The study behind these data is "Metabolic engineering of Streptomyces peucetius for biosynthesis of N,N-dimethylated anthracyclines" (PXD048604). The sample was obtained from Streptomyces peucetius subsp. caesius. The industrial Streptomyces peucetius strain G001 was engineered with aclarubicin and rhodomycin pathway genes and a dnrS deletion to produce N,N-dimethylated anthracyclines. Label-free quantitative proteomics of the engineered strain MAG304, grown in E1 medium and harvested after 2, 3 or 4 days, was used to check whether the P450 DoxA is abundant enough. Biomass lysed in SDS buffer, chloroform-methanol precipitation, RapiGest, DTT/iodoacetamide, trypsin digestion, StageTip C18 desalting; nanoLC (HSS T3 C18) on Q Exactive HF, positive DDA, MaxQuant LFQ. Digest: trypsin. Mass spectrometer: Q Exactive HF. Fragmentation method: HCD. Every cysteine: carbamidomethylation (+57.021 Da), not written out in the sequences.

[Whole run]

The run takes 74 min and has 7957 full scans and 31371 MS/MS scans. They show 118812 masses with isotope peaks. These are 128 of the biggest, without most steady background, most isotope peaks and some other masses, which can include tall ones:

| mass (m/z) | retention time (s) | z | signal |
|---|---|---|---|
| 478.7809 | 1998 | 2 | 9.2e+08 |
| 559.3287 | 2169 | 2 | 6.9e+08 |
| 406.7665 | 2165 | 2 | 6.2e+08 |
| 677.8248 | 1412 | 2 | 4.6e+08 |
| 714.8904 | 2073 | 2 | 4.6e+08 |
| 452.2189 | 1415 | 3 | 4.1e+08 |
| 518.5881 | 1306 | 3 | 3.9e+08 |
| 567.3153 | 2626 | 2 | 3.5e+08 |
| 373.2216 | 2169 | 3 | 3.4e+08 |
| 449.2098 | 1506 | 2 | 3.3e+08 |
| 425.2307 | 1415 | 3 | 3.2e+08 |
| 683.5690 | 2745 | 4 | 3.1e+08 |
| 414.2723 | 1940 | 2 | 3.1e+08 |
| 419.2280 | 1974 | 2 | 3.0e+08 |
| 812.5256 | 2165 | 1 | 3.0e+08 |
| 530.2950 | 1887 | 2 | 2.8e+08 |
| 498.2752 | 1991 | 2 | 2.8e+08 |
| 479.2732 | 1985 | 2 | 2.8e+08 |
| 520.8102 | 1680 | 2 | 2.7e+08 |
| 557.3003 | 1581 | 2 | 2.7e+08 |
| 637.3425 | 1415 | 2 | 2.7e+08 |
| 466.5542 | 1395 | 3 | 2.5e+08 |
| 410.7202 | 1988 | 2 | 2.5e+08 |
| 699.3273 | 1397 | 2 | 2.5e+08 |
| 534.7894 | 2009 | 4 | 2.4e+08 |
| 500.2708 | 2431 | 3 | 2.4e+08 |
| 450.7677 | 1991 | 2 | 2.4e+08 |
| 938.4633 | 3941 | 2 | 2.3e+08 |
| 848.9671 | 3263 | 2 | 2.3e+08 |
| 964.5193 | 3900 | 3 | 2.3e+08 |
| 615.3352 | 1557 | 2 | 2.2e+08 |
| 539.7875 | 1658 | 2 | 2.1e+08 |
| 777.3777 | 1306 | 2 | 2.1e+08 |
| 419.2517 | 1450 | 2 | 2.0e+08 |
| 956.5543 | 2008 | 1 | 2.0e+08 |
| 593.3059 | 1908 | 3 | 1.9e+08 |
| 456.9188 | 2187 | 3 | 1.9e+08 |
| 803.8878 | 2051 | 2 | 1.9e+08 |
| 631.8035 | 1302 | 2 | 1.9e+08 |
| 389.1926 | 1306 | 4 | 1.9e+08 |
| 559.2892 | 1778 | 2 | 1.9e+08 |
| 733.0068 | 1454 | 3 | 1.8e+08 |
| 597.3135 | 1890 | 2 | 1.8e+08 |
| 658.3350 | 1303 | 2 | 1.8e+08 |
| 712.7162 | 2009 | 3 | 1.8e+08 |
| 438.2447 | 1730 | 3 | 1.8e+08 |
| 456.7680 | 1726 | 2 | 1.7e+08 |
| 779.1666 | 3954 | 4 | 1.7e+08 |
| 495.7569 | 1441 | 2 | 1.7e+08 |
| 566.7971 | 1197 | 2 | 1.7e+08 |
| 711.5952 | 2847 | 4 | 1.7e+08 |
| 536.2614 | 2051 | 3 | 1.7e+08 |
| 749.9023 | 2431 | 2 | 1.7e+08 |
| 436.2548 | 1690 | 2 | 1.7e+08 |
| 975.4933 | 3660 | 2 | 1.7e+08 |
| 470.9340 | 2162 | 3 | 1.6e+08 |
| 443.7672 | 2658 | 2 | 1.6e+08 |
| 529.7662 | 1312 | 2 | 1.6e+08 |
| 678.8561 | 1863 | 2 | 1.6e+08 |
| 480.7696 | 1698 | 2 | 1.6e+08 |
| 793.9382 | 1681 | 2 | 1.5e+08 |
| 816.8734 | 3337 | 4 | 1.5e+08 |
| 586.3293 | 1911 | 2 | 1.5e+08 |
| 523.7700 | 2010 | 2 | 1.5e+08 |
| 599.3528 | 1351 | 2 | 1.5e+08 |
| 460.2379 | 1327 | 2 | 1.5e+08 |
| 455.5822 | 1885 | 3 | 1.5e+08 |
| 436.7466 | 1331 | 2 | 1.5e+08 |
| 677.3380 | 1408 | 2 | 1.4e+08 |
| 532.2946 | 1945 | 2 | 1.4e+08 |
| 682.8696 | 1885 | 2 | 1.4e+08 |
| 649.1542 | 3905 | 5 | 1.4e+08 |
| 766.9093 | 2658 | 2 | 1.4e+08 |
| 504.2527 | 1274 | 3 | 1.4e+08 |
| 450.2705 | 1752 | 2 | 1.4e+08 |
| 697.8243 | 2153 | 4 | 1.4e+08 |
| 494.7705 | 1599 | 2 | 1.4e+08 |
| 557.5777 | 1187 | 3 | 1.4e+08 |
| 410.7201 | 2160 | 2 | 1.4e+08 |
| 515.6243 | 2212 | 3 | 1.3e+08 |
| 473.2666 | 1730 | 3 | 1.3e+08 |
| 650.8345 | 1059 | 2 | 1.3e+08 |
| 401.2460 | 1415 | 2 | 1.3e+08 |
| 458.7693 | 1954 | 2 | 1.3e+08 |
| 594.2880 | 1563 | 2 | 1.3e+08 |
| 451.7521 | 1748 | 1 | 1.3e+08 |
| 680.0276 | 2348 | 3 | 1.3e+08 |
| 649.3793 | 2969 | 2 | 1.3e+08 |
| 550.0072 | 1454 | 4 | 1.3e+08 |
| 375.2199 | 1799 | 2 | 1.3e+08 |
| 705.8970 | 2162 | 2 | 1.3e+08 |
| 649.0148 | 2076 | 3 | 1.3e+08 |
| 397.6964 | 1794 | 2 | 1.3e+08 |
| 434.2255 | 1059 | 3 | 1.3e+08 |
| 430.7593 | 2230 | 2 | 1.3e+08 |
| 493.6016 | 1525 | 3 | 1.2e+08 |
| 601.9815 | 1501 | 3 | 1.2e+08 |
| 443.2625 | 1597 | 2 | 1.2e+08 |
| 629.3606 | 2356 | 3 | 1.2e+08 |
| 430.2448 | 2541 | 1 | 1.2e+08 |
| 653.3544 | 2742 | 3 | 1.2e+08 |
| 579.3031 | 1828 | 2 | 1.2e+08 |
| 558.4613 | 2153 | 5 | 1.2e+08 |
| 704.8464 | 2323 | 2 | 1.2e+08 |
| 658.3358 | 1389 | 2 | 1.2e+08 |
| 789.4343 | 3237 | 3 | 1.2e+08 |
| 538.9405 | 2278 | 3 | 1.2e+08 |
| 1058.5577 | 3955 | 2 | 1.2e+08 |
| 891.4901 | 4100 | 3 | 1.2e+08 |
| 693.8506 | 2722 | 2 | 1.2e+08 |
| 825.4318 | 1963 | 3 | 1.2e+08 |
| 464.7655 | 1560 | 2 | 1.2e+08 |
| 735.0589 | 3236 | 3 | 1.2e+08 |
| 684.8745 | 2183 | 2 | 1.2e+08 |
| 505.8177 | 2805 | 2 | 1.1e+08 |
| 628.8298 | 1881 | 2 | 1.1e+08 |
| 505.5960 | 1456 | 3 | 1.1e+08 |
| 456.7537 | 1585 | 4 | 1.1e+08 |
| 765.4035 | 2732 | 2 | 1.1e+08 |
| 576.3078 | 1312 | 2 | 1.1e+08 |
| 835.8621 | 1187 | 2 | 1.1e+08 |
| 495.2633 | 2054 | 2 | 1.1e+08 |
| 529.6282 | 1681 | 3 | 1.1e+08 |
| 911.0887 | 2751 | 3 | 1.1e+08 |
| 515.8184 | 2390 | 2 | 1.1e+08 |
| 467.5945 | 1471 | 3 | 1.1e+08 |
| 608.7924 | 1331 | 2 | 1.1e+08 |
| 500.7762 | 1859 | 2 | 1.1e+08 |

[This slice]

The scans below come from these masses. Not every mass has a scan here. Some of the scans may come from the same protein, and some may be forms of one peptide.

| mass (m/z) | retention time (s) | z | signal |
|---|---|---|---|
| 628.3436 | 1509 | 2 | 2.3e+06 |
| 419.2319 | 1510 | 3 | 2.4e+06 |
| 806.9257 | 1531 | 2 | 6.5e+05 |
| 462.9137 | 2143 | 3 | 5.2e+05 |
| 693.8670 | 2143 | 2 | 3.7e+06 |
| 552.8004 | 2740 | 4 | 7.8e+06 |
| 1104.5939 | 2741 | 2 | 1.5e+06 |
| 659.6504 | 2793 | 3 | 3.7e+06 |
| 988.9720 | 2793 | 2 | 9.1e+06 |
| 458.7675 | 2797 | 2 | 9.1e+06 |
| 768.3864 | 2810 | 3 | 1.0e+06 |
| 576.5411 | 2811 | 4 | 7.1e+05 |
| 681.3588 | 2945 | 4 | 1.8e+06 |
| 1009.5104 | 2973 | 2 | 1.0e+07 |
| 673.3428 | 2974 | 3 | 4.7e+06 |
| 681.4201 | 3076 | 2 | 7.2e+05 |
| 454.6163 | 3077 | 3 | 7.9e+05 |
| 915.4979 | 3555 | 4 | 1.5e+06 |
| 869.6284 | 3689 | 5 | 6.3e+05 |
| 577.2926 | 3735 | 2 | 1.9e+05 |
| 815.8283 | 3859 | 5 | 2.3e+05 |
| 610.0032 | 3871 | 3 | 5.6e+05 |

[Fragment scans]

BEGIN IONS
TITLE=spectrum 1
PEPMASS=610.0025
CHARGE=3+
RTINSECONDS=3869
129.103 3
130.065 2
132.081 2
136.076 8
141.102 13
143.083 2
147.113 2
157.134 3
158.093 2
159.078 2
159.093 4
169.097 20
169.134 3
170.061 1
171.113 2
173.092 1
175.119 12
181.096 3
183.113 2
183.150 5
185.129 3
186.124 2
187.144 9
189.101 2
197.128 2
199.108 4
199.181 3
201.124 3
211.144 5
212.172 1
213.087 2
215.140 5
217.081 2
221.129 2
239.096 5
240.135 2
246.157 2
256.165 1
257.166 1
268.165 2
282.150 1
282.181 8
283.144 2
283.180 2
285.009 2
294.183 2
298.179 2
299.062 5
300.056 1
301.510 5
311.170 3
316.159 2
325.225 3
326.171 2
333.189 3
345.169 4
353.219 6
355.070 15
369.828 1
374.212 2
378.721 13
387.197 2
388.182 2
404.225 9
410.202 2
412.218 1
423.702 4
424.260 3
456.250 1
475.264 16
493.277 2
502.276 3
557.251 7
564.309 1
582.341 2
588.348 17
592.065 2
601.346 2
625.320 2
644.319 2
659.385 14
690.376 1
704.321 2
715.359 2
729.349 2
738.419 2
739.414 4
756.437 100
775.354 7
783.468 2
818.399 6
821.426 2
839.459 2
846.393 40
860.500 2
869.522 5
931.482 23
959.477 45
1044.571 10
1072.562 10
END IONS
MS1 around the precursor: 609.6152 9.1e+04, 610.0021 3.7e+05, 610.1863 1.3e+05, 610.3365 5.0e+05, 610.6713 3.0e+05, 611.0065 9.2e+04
Proposed peptides:
* MGRPDFAALIPALAASAR | firm, 99%
Protein: FAD binding domain-containing protein (OGH68_13410, A0ABY6I9E3)
Assignments: 175.119 y1 | 246.157 y2 | 333.189 y3 | 404.225 y4 | 475.264 y5 | 588.348 y6 | 659.385 y7 | 756.437 y8 | 378.721 y8^2 | 869.522 y9 | 345.169 b3 | 173.092 b3^2 | 557.251 b5 | 704.321 b6 | 775.354 b7 | 388.182 b7^2 | 846.393 b8 | 423.702 b8^2 | 959.477 b9 | 1072.562 b10 | 158.093 y1-NH3 | 316.159 y3-NH3 | 387.197 y4-NH3 | 738.419 y8-H2O | 739.414 y8-NH3 | 818.399 a8 | 931.482 a9 | 1044.571 a10 | 141.102 int. PA-CO | 143.083 int. AA | 157.134 int. AL-CO | 159.078 int. AS | 169.097 int. PA | 183.150 int. IP-CO | 185.129 int. AL | 211.144 int. IP | 213.087 int. PD | 256.165 int. AAL | 282.181 int. IPA | 353.219 int. PALA

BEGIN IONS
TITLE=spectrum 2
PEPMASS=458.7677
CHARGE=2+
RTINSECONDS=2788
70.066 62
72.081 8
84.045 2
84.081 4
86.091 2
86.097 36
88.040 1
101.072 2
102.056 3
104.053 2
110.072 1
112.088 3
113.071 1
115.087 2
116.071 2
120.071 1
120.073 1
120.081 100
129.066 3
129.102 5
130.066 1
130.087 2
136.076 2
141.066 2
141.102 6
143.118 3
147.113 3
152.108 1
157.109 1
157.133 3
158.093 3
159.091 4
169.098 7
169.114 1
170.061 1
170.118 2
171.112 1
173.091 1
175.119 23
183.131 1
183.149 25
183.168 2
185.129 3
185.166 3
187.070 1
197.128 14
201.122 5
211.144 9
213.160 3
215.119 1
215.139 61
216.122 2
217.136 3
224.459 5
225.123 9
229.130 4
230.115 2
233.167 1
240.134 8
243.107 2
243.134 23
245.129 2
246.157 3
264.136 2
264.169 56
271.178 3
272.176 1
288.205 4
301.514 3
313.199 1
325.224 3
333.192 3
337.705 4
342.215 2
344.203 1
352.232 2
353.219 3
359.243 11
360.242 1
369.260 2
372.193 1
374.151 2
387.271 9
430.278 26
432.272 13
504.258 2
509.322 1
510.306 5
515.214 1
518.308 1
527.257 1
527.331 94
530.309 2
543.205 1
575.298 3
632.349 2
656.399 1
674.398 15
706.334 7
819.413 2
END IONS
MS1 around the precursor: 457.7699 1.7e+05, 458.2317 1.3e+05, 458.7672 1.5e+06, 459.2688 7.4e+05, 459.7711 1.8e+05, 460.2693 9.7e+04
Proposed peptides:
* ELFPAALR | firm, 99%
Assignments: 175.119 y1 | 288.205 y2 | 359.243 y3 | 430.278 y4 | 527.331 y5 | 264.169 y5^2 | 674.398 y6 | 337.705 y6^2 | 243.134 b2 | 157.109 y1-H2O | 158.093 y1-NH3 | 271.178 y2-NH3 | 342.215 y3-NH3 | 510.306 y5-NH3 | 225.123 b2-H2O | 372.193 b3-H2O | 102.056 a1 | 215.139 a2 | 141.102 int. PA-CO | 157.133 int. AL-CO | 169.098 int. PA | 185.129 int. AL | 240.134 int. PAA | 245.129 int. FP | 353.219 int. PAAL | 70.066 immonium P | 84.045 immonium E-H2O | 86.097 immonium L/I | 112.088 immonium R-NH3 | 120.081 immonium F

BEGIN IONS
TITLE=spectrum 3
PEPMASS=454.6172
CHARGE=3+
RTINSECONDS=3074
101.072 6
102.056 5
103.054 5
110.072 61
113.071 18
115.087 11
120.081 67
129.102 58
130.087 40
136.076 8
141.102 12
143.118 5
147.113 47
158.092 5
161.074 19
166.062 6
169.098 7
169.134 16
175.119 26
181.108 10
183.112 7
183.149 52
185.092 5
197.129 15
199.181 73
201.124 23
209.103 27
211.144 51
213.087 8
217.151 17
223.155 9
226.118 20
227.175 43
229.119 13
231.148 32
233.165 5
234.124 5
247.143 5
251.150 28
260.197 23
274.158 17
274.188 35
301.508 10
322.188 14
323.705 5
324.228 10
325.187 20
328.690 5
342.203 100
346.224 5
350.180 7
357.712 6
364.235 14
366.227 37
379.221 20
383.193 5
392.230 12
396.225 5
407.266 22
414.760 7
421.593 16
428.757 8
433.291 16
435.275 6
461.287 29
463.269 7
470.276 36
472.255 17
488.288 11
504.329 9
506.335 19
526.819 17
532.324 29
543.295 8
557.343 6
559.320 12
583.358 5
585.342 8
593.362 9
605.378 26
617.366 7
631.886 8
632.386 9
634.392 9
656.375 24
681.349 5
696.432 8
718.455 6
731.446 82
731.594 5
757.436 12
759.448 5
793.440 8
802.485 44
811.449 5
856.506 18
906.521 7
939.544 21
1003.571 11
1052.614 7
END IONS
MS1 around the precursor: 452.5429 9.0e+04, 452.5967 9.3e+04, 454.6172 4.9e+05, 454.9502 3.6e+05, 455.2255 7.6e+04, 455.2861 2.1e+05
Proposed peptides:
* VPLLHAPQVFLK | firm, 99%
Protein: FAD binding domain-containing protein (OGH68_13410, A0ABY6I9E3)
Assignments: 147.113 y1 | 260.197 y2 | 407.266 y3 | 506.335 y4 | 634.392 y5 | 731.446 y6 | 366.227 y6^2 | 802.485 y7 | 939.544 y8 | 470.276 y8^2 | 526.819 y9^2 | 583.358 y10^2 | 631.886 y11^2 | 421.593 y11^3 | 197.129 b2 | 856.506 b8 | 428.757 b8^2 | 129.102 y1-H2O | 130.087 y1-NH3 | 617.366 y5-NH3 | 357.712 y6-NH3^2 | 169.134 a2 | 322.188 int. LHA | 324.228 int. PLL | 325.187 int. PQV | 364.235 int. LLH | 396.225 int. APQV | 435.275 int. LLHA | 461.287 int. PLLH | 472.255 int. PQVF | 488.288 int. QVFL | 532.324 int. PLLHA | 585.342 int. PQVFL | 101.072 immonium Q | 110.072 immonium H | 120.081 immonium F | 632.386 y11^2 13C

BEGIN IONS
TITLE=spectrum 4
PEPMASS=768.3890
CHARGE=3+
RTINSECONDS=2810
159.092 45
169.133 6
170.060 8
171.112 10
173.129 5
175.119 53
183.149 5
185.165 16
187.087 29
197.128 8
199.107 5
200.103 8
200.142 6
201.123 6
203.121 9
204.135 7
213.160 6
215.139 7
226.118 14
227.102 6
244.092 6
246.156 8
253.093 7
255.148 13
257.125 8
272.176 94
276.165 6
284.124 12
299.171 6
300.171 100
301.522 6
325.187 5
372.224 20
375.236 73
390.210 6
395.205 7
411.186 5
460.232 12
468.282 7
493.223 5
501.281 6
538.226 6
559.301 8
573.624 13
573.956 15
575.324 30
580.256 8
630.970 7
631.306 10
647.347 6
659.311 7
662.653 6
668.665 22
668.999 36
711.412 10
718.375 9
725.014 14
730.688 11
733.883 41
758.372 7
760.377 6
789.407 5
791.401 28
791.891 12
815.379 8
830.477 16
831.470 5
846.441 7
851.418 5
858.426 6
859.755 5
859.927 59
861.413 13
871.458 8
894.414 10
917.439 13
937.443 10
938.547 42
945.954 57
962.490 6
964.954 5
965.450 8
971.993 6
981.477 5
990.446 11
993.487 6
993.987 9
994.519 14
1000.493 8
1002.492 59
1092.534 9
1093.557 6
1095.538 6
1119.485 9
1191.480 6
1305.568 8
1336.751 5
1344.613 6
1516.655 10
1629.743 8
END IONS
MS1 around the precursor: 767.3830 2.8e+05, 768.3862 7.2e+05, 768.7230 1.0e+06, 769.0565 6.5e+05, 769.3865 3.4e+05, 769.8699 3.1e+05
Proposed peptides:
* LWLGDHDSTEYRGAVLDVTR | firm, 99%
Assignments: 175.119 y1 | 276.165 y2 | 375.236 y3 | 830.477 y8 | 575.324 y10^2 | 733.883 y13^2 | 791.401 y14^2 | 859.927 y15^2 | 917.439 y16^2 | 945.954 y17^2 | 630.970 y17^3 | 1002.492 y18^2 | 668.665 y18^3 | 1095.538 y19^2 | 730.688 y19^3 | 300.171 b2 | 964.954 b17^2 | 851.418 y15-NH3^2 | 937.443 y17-NH3^2 | 993.487 y18-H2O^2 | 993.987 y18-NH3^2 | 272.176 a2 | 171.112 int. LG | 173.129 int. VT-CO | 185.165 int. VL-CO | 201.123 int. VT | 213.160 int. VL | 253.093 int. DH | 159.092 immonium W | 631.306 y17^3 13C | 668.999 y18^3 13C | 965.450 b17^2 13C

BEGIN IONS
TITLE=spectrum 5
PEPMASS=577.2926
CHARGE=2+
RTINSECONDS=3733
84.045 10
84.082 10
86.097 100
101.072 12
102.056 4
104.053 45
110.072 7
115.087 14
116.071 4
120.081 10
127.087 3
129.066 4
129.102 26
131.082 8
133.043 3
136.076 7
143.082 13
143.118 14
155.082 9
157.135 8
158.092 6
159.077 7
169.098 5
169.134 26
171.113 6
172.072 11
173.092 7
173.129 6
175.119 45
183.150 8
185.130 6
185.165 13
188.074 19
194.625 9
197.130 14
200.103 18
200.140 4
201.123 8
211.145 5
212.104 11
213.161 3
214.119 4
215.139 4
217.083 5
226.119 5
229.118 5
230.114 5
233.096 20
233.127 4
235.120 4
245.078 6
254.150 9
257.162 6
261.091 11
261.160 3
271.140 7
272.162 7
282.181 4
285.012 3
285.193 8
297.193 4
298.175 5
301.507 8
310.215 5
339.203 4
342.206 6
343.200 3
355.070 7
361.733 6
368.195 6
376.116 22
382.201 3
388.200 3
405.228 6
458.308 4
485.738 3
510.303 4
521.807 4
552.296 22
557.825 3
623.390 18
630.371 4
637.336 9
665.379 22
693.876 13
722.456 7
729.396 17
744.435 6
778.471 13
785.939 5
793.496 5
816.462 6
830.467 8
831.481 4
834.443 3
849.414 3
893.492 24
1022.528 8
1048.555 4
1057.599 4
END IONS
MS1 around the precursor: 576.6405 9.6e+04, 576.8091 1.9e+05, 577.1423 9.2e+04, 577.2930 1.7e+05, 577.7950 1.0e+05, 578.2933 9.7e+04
Proposed peptides:
* MEDLLFMVR | firm, 99%
Assignments: 175.119 y1 | 405.228 y3 | 552.296 y4 | 665.379 y5 | 778.471 y6 | 893.492 y7 | 1022.528 y8 | 261.091 b2 | 376.116 b3 | 158.092 y1-NH3 | 257.162 y2-NH3 | 388.200 y3-NH3 | 233.096 a2 | 84.045 immonium E-H2O | 86.097 immonium L/I | 102.056 immonium E | 104.053 immonium M | 120.081 immonium F

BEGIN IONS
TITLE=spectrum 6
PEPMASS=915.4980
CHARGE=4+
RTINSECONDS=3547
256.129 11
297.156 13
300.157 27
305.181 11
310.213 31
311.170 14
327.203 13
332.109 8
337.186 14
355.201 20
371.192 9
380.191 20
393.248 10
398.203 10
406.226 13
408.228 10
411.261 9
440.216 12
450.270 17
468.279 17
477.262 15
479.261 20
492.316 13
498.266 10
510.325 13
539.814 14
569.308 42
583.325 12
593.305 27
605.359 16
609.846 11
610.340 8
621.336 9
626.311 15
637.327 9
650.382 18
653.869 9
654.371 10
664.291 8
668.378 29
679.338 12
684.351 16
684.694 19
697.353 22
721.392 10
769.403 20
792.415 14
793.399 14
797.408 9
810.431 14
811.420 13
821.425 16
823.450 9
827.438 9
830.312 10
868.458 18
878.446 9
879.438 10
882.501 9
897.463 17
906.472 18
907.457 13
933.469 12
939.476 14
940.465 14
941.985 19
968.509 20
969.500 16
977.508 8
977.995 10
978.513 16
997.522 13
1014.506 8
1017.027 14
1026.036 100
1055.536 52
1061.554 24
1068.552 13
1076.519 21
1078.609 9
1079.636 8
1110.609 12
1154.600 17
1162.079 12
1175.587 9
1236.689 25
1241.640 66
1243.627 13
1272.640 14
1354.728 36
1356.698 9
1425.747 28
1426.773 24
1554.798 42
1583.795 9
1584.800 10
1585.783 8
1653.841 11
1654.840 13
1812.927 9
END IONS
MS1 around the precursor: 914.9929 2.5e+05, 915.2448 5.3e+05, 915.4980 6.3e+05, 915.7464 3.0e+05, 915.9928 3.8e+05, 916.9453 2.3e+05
Proposed peptides:
* GTPVITVKPNSAAVEAAPAAGTVEALSVSFSEKATGTK picked at isotope +2 | firm, 98%
Assignments: 305.181 y3 | 406.226 y4 | 477.262 y5 | 605.359 y6 | 821.425 y8 | 968.509 y9 | 1055.536 y10 | 1154.600 y11 | 1241.640 y12 | 1354.728 y13 | 1425.747 y14 | 1554.798 y15 | 1653.841 y16 | 827.438 y16^2 | 906.472 y18^2 | 941.985 y19^2 | 977.508 y20^2 | 1026.036 y21^2 | 684.351 y21^3 | 1061.554 y22^2 | 256.129 b3 | 355.201 b4 | 468.279 b5 | 583.325 b12^2 | 1236.689 b13 | 668.378 b14^2 | 769.403 y15-NH3^2 | 897.463 y18-H2O^2 | 933.469 y19-NH3^2 | 1017.027 y21-H2O^2 | 337.186 b4-H2O | 450.270 b5-H2O | 650.382 b7-H2O | 609.846 b13-H2O^2 | 610.340 b13-NH3^2 | 327.203 a4 | 297.156 int. PAAG | 300.157 int. AVE | 310.213 int. PVI | 311.170 int. AAPA | 371.192 int. AAVE | 398.203 int. PAAGT | 411.261 int. TPVI | 510.325 int. PVITV | 1654.840 y16 13C

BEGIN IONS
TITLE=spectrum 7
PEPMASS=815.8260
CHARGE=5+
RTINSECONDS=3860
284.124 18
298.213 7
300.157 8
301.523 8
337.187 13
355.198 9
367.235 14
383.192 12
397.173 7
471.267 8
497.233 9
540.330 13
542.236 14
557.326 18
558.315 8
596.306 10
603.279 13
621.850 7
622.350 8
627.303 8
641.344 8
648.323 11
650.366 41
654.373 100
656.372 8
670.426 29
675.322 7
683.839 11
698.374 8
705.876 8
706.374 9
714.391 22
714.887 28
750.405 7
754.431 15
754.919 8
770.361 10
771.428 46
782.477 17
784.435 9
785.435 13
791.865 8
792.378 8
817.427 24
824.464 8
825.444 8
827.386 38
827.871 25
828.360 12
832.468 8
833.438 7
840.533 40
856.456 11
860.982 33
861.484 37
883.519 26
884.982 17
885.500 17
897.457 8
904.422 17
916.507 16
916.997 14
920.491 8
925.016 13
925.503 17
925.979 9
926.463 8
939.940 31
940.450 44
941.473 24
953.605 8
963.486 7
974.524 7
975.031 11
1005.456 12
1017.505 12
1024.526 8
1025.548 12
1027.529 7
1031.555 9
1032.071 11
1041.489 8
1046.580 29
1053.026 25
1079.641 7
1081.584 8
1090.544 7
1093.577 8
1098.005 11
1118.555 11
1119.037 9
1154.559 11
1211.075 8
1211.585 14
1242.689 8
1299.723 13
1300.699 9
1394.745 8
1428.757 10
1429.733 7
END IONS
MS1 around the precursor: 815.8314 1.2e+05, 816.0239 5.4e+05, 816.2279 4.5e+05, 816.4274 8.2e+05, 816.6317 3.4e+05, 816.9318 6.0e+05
Proposed peptides:
* LLPGVLGNAESHRDDSFAPGAMANLLEGPVYTKPPVWR | good, 90%
Protein: tRNA (guanine-N(1)-)-methyltransferase (trmD, A0ABY6IFP6)
Assignments: 557.326 y4 | 654.373 y5 | 782.477 y6 | 883.519 y7 | 1046.580 y8 | 1242.689 y10 | 621.850 y10^2 | 1299.723 y11 | 650.366 y11^2 | 1428.757 y12 | 714.887 y12^2 | 771.428 y13^2 | 884.982 y15^2 | 940.450 b18^2 | 627.303 b18^3 | 1017.505 b20^2 | 1053.026 b21^2 | 1118.555 b22^2 | 1211.075 b24^2 | 705.876 y12-H2O^2 | 706.374 y12-NH3^2 | 284.124 int. EGP | 300.157 int. LEG | 367.235 int. LPGV | 383.192 int. EGPV | 542.236 int. PGAMAN | 622.350 y10^2 13C | 1211.585 b24^2 13C
Another precursor seems to contribute: KAPTVWTPGSLNNEIGLPLTALR (3+), giving 670.426 y6 | 784.435 b7 | 840.533 y8 | 1025.548 b10

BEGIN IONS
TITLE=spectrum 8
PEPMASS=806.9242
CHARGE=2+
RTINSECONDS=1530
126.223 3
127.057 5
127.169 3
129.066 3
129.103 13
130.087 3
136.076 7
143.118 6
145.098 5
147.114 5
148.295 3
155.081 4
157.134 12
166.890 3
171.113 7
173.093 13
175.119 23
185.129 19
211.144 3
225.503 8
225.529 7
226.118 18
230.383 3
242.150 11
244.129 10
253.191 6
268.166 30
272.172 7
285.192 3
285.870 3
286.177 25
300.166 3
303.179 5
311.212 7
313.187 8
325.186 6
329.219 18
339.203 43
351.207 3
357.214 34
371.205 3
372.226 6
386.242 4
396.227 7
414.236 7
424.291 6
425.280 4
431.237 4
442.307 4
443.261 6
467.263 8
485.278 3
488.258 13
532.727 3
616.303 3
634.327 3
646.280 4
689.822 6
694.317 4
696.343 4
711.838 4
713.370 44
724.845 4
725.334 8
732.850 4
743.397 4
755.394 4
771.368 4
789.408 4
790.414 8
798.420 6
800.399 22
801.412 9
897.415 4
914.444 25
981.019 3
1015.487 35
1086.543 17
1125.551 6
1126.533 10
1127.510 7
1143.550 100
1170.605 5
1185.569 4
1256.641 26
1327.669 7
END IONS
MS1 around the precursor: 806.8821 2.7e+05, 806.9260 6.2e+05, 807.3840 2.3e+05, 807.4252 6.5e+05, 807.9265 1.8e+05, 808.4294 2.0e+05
Proposed peptides:
* IATAIGATNSPQGQQR | firm, 99%
Assignments: 175.119 y1 | 303.179 y2 | 431.237 y3 | 488.258 y4 | 713.370 y6 | 800.399 y7 | 914.444 y8 | 1015.487 y9 | 1143.550 y11 | 1256.641 y12 | 1327.669 y13 | 185.129 b2 | 286.177 b3 | 357.214 b4 | 696.343 y6-NH3 | 897.415 y8-NH3 | 1125.551 y11-H2O | 1126.533 y11-NH3 | 268.166 b3-H2O | 339.203 b4-H2O | 157.134 a2 | 329.219 a4 | 129.066 int. GA | 143.118 int. IG-CO | 145.098 int. AT-CO | 155.081 int. AT-H2O | 171.113 int. IG | 173.093 int. AT | 226.118 int. PQ | 242.150 int. AIG | 244.129 int. ATA | 313.187 int. AIGA

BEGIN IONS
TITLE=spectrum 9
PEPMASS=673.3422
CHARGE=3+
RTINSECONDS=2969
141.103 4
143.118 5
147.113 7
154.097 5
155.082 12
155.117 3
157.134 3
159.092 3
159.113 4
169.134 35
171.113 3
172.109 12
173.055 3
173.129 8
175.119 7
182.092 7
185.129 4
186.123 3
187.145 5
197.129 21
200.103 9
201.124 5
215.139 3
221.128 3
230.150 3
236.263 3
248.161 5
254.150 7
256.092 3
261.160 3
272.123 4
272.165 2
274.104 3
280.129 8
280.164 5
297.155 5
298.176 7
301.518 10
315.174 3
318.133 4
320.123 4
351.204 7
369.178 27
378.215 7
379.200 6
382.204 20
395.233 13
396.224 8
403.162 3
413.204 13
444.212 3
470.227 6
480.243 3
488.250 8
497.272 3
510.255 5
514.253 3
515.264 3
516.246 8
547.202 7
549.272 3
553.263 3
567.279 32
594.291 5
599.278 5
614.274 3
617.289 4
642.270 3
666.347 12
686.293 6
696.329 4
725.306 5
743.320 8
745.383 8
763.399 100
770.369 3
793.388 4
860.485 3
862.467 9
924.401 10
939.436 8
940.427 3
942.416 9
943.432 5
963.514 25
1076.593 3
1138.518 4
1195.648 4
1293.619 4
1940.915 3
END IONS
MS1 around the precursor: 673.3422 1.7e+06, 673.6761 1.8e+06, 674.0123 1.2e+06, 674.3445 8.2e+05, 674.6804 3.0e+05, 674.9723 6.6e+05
Proposed peptides:
* QAPVTDTGDGITVPVGDFTK | firm, 99%
Assignments: 147.113 y1 | 248.161 y2 | 395.233 y3 | 510.255 y4 | 567.279 y5 | 666.347 y6 | 763.399 y7 | 382.204 y7^2 | 862.467 y8 | 963.514 y9 | 1076.593 y10 | 200.103 b2 | 297.155 b3 | 396.224 b4 | 497.272 b5 | 770.369 b8 | 942.416 b10 | 230.150 y2-H2O | 549.272 y5-H2O | 745.383 y7-H2O | 182.092 b2-H2O | 280.129 b3-NH3 | 378.215 b4-H2O | 379.200 b4-NH3 | 480.243 b5-NH3 | 594.291 b6-H2O | 924.401 b10-H2O | 172.109 a2 | 143.118 int. GI-CO | 169.134 int. PV-CO | 171.113 int. GI | 173.055 int. GD | 173.129 int. VT-CO | 187.145 int. IT-CO | 197.129 int. PV | 201.124 int. VT | 215.139 int. IT | 254.150 int. PVG | 256.092 int. DTG-H2O | 272.123 int. VGD | 274.104 int. DTG | 280.164 int. PVT-H2O | 298.176 int. PVT | 320.123 int. GDF | 369.178 int. PVGD | 413.204 int. PVTD | 514.253 int. PVTDT | 516.246 int. PVGDF | 617.289 int. PVGDFT

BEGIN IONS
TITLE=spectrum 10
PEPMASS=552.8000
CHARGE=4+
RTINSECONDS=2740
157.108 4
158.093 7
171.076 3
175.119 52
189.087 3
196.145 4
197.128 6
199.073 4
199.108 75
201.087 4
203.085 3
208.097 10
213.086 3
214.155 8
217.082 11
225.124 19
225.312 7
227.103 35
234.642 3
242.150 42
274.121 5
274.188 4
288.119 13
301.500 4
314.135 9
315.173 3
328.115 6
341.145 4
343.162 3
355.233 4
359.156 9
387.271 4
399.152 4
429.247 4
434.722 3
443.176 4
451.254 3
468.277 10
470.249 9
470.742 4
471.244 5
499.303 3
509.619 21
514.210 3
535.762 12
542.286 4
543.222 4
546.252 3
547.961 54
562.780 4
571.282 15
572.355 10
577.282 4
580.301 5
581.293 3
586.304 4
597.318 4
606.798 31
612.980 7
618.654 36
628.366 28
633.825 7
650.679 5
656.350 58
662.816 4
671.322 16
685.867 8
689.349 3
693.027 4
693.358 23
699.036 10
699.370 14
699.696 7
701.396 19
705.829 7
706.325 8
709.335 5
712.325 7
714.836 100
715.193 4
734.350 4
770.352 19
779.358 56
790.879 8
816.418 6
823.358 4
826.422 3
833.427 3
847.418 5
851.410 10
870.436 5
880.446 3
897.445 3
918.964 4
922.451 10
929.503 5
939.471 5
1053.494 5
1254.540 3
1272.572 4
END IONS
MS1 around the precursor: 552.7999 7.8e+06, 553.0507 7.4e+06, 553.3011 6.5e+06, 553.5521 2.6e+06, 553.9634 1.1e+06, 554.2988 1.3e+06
Proposed peptides:
* LQLPDDRDGLRLDEGQIVR | firm, 99%
Assignments: 175.119 y1 | 274.188 y2 | 387.271 y3 | 572.355 y5 | 701.396 y6 | 816.418 y7 | 929.503 y8 | 628.366 y11^2 | 685.867 y12^2 | 509.619 y13^3 | 547.961 y14^3 | 586.304 y15^3 | 618.654 y16^3 | 656.350 y17^3 | 699.036 y18^3 | 242.150 b2 | 355.233 b3 | 157.108 y1-H2O | 158.093 y1-NH3 | 870.436 y15-NH3^2 | 918.964 y16-NH3^2 | 225.124 b2-NH3 | 214.155 a2 | 328.115 int. PDD | 699.370 y18^3 13C

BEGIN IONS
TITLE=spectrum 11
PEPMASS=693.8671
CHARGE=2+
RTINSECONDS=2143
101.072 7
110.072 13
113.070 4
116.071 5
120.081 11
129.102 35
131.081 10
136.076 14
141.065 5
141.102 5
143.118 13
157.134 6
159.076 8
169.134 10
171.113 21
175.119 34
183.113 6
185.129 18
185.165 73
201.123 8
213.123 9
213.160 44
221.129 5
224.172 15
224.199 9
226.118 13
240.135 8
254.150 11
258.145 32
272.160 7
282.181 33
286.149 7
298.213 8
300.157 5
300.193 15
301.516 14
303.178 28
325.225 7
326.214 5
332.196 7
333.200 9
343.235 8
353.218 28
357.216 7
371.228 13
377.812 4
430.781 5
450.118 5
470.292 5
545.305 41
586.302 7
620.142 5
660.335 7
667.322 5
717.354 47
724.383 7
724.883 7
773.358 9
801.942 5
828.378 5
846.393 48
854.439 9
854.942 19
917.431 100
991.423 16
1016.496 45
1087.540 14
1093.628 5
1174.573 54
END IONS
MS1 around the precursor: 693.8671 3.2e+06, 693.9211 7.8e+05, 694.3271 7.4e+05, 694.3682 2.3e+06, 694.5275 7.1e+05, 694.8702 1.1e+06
Proposed peptides:
* VLSAVAEGDLEQR | firm, 99%
Assignments: 175.119 y1 | 303.178 y2 | 545.305 y4 | 660.335 y5 | 717.354 y6 | 846.393 y7 | 917.431 y8 | 1016.496 y9 | 1087.540 y10 | 1174.573 y11 | 213.160 b2 | 300.193 b3 | 371.228 b4 | 470.292 b5 | 286.149 y2-NH3 | 828.378 y7-H2O | 282.181 b3-H2O | 353.218 b4-H2O | 185.165 a2 | 343.235 a4 | 131.081 int. SA-CO | 141.065 int. SA-H2O | 143.118 int. AV-CO | 159.076 int. SA | 171.113 int. AV | 183.113 int. LS-H2O | 201.123 int. LS | 240.135 int. SAV-H2O | 254.150 int. LSA-H2O | 258.145 int. SAV | 272.160 int. LSA | 300.157 int. VAE | 101.072 immonium Q

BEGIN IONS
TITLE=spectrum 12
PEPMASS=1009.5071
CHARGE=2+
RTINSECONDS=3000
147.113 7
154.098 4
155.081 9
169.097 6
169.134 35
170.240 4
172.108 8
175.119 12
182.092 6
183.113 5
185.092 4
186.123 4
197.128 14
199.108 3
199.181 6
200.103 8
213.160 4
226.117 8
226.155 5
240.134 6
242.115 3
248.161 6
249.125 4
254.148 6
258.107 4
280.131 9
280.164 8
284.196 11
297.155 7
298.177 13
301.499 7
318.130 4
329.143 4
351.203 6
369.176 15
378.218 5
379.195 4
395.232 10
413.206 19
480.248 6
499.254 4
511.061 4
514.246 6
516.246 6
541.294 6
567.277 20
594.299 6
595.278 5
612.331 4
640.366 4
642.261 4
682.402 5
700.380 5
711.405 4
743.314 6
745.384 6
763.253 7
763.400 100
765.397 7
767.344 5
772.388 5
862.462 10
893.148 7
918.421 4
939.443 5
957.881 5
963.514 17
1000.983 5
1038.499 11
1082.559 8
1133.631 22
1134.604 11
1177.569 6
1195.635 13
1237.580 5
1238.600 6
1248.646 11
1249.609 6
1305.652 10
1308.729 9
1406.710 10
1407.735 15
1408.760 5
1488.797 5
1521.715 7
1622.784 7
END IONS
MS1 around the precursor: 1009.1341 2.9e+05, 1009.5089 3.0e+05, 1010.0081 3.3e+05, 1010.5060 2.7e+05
Same neutral mass as scan 9, in a different charge state. The peaks in common include scan 9's b3, y1, y2, y3, y5, y7, y8 and y9.
Proposed peptides:
* QAPVTDTGDGITVPVGDFTK | firm, 99%
Assignments: 147.113 y1 | 248.161 y2 | 395.232 y3 | 567.277 y5 | 763.400 y7 | 862.462 y8 | 963.514 y9 | 1133.631 y11 | 1248.646 y12 | 1305.652 y13 | 1406.710 y14 | 1622.784 y16 | 200.103 b2 | 297.155 b3 | 745.384 y7-H2O | 182.092 b2-H2O | 280.131 b3-NH3 | 378.218 b4-H2O | 379.195 b4-NH3 | 480.248 b5-NH3 | 594.299 b6-H2O | 595.278 b6-NH3 | 1238.600 b13-NH3 | 172.108 a2 | 1000.983 prec-NH3^2 | 169.097 int. AP | 169.134 int. PV-CO | 197.128 int. PV | 249.125 int. FT | 254.148 int. PVG | 280.164 int. PVT-H2O | 298.177 int. PVT | 318.130 int. TDT | 369.176 int. PVGD | 413.206 int. PVTD | 516.246 int. PVGDF

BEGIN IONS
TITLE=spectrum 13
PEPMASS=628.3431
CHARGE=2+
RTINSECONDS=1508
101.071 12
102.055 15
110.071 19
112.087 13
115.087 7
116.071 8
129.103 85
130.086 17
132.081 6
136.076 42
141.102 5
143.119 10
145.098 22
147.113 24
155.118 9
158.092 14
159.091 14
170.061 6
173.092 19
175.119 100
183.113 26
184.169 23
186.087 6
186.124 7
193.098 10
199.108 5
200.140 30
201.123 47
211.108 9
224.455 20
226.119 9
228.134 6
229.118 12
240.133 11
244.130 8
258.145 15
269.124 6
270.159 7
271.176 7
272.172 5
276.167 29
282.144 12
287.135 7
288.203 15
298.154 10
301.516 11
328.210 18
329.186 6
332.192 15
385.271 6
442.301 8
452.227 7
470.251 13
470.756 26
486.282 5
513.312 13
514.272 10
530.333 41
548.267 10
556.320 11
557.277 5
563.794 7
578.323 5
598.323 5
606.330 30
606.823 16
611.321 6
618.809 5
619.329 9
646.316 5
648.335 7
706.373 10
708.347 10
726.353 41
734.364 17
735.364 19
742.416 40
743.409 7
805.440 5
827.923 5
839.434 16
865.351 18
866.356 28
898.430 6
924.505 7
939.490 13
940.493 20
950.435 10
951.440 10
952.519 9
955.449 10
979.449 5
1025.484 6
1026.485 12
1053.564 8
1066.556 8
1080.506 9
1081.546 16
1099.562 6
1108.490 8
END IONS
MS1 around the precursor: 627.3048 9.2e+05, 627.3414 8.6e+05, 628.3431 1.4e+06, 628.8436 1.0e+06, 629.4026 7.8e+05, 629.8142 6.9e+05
Proposed peptides:
* TAANRPDLIER | firm, 99%
Protein: tRNA (guanine-N(1)-)-methyltransferase (trmD, A0ABY6IFP6)
Assignments: 175.119 y1 | 530.333 y4 | 742.416 y6 | 173.092 b2 | 244.130 b3 | 514.272 b5 | 611.321 b6 | 726.353 b7 | 839.434 b8 | 952.519 b9 | 1081.546 b10 | 158.092 y1-NH3 | 287.135 y2-NH3 | 513.312 y4-NH3 | 1066.556 y9-NH3 | 226.119 b3-H2O | 708.347 b7-H2O | 145.098 a2 | 1053.564 a10 | 619.329 prec-H2O^2 | 102.055 immonium E | 112.087 immonium R-NH3

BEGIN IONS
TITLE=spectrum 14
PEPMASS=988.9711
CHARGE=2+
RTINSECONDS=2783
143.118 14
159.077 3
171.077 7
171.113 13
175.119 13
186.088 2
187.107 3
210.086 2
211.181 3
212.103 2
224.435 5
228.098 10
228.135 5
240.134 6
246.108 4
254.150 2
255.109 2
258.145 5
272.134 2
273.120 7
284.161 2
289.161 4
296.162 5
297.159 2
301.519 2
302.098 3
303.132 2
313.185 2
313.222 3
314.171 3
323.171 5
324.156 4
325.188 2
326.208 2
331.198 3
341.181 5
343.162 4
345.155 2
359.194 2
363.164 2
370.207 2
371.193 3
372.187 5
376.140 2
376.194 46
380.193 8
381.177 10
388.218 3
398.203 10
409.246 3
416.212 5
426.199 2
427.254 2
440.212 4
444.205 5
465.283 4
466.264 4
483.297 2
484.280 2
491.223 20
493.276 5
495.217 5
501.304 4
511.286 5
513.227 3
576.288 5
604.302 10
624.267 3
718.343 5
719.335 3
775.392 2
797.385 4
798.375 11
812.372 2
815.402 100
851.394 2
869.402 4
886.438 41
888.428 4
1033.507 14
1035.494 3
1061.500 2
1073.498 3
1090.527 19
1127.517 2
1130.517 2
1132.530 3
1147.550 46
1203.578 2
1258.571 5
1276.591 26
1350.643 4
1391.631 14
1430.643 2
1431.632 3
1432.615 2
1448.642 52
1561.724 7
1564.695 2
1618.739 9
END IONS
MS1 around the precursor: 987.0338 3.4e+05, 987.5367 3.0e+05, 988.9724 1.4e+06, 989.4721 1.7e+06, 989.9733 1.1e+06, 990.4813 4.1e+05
Proposed peptides:
* GLSTGLGDEGGFAPNLDSNR | firm, 99%
Assignments: 175.119 y1 | 289.161 y2 | 376.194 y3 | 491.223 y4 | 604.302 y5 | 718.343 y6 | 815.402 y7 | 886.438 y8 | 1033.507 y9 | 1090.527 y10 | 1147.550 y11 | 1276.591 y12 | 1391.631 y13 | 1448.642 y14 | 1561.724 y15 | 1618.739 y16 | 171.113 b2 | 258.145 b3 | 359.194 b4 | 416.212 b5 | 272.134 y2-NH3 | 797.385 y7-H2O | 798.375 y7-NH3 | 1130.517 y11-NH3 | 1258.571 y12-H2O | 1430.643 y14-H2O | 851.394 y17-H2O^2 | 240.134 b3-H2O | 341.181 b4-H2O | 398.203 b5-H2O | 511.286 b6-H2O | 812.372 b9-H2O | 869.402 b10-H2O | 1073.498 b12-H2O | 143.118 a2 | 331.198 a4 | 388.218 a5 | 159.077 int. TG | 212.103 int. PN | 228.098 int. STG-H2O | 228.135 int. NL | 246.108 int. STG | 302.098 int. GDE | 325.188 int. PNL | 343.162 int. NLD | 440.212 int. PNLD

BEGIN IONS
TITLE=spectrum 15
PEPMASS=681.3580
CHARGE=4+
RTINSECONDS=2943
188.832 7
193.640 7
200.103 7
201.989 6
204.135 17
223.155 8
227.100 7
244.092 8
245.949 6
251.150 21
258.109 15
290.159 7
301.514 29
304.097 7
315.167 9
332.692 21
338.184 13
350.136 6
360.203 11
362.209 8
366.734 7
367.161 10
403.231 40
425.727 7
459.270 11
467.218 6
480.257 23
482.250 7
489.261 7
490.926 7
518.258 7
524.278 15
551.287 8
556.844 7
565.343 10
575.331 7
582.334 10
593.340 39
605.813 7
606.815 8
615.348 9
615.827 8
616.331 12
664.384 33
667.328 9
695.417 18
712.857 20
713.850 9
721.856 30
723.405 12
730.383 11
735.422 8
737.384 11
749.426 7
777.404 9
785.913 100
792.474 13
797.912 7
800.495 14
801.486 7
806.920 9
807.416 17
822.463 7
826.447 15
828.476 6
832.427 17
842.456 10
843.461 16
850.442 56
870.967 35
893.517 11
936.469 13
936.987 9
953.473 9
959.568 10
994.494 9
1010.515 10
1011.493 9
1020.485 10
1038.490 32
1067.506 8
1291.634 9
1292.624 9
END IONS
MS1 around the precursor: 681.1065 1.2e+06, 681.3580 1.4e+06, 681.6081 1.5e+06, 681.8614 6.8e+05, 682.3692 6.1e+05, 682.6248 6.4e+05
Proposed peptides:
* HLTAGLAADMGLPDESRADLLGRVDK picked at isotope +1 | good, 90%
Assignments: 800.495 y7 | 615.348 y11^2 | 737.384 y13^2 | 785.913 y14^2 | 524.278 y14^3 | 842.456 y15^2 | 870.967 y16^2 | 251.150 b2 | 480.257 b5 | 593.340 b6 | 664.384 b7 | 332.692 b7^2 | 735.422 b8 | 850.442 b9 | 425.727 b9^2 | 1038.490 b11 | 777.404 y14-NH3^2 | 575.331 b6-H2O | 832.427 b9-H2O | 1020.485 b11-H2O | 615.827 b13-H2O^2 | 223.155 a2 | 565.343 a6 | 1010.515 a11 | 258.109 int. AAD | 304.097 int. DMG | 616.331 b13-H2O^2 13C

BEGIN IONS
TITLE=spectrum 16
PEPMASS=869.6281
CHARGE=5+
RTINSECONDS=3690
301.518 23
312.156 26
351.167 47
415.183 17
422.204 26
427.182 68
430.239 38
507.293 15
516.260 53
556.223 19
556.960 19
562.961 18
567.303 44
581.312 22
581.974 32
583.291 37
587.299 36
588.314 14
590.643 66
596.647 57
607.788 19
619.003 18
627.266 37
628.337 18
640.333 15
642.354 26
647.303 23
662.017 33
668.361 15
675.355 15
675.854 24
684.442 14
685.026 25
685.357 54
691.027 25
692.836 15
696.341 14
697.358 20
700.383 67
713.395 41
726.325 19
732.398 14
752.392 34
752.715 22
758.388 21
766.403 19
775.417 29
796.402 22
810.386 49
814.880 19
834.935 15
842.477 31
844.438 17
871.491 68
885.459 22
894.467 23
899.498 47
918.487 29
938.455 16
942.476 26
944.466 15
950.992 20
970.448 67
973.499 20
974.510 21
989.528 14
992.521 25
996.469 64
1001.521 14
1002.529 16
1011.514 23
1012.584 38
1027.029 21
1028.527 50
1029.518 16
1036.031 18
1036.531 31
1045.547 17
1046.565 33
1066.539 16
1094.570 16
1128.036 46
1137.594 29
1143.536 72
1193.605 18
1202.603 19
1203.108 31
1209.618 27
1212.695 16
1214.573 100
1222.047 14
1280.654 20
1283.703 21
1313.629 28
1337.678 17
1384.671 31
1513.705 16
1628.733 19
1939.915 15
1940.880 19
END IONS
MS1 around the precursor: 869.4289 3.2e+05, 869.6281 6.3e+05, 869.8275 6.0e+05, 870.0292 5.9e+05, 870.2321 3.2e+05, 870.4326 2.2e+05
Proposed peptides:
* RLMDALPSGSHLALSHTITSPSMPDVDEAVAFWNEHGTPR picked at isotope +1 | firm, 99%
Assignments: 430.239 y4 | 567.303 y5 | 696.341 y6 | 810.386 y7 | 996.469 y8 | 1143.536 y9 | 1214.573 y10 | 607.788 y10^2 | 1313.629 y11 | 1384.671 y12 | 692.836 y12^2 | 1513.705 y13 | 1628.733 y14 | 814.880 y14^2 | 1939.915 y17 | 970.448 y17^2 | 647.303 y17^3 | 1222.047 y22^2 | 516.260 b4 | 587.299 b5 | 700.383 b6 | 1028.527 b10 | 583.291 b11^2 | 675.355 b13^2 | 775.417 b15^2 | 562.961 b16^3 | 894.467 b17^2 | 596.647 b17^3 | 950.992 b18^2 | 1001.521 b19^2 | 758.388 b22^3 | 1202.603 b23^2 | 766.403 b15-H2O^2 | 834.935 b16-H2O^2 | 885.459 b17-H2O^2 | 942.476 b18-NH3^2 | 992.521 b19-H2O^2 | 1036.031 b20-H2O^2 | 1036.531 b20-NH3^2 | 1193.605 b23-H2O^2 | 312.156 int. PDV | 415.183 int. VDEA | 427.182 int. PDVD | 556.223 int. PDVDE | 627.266 int. PDVDEA | 675.854 b13^2 13C | 1203.108 b23^2 13C

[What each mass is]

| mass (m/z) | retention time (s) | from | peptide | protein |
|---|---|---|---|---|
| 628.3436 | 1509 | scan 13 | TAANRPDLIER | trmD |
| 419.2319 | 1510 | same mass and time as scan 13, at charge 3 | TAANRPDLIER | trmD |
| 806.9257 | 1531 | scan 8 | IATAIGATNSPQGQQR | - |
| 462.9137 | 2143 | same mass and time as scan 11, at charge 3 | VLSAVAEGDLEQR | - |
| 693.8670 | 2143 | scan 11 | VLSAVAEGDLEQR | - |
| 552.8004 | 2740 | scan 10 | LQLPDDRDGLRLDEGQIVR | - |
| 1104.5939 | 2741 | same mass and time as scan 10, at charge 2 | LQLPDDRDGLRLDEGQIVR | - |
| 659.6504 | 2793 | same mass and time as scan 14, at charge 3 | GLSTGLGDEGGFAPNLDSNR | - |
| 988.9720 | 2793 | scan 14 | GLSTGLGDEGGFAPNLDSNR | - |
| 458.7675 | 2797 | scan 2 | ELFPAALR | - |
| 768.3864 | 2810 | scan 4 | LWLGDHDSTEYRGAVLDVTR | - |
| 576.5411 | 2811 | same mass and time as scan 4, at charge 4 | LWLGDHDSTEYRGAVLDVTR | - |
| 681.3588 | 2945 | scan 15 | HLTAGLAADMGLPDESRADLLGRVDK picked at isotope +1 | - |
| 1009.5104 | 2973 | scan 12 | QAPVTDTGDGITVPVGDFTK | - |
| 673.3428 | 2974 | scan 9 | QAPVTDTGDGITVPVGDFTK | - |
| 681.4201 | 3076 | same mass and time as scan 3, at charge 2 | VPLLHAPQVFLK | FAD binding domain-containing protein (A0ABY6I9E3) |
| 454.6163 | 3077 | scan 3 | VPLLHAPQVFLK | FAD binding domain-containing protein (A0ABY6I9E3) |
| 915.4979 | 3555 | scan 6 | GTPVITVKPNSAAVEAAPAAGTVEALSVSFSEKATGTK picked at isotope +2 | - |
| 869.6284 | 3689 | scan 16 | RLMDALPSGSHLALSHTITSPSMPDVDEAVAFWNEHGTPR picked at isotope +1 | - |
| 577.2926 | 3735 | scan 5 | MEDLLFMVR | - |
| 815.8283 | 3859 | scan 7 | LLPGVLGNAESHRDDSFAPGAMANLLEGPVYTKPPVWR | trmD |
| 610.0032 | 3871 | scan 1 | MGRPDFAALIPALAASAR | FAD binding domain-containing protein (A0ABY6I9E3) |

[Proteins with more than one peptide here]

- Scans 1 and 3: 2 peptides of FAD binding domain-containing protein (OGH68_13410, A0ABY6I9E3). These scans cover residues 84-101 and 173-184 of its 298 residues.
- Scans 7 and 13: 2 peptides of tRNA (guanine-N(1)-)-methyltransferase (trmD, A0ABY6IFP6). These scans cover residues 162-199 and 227-237 of its 273 residues.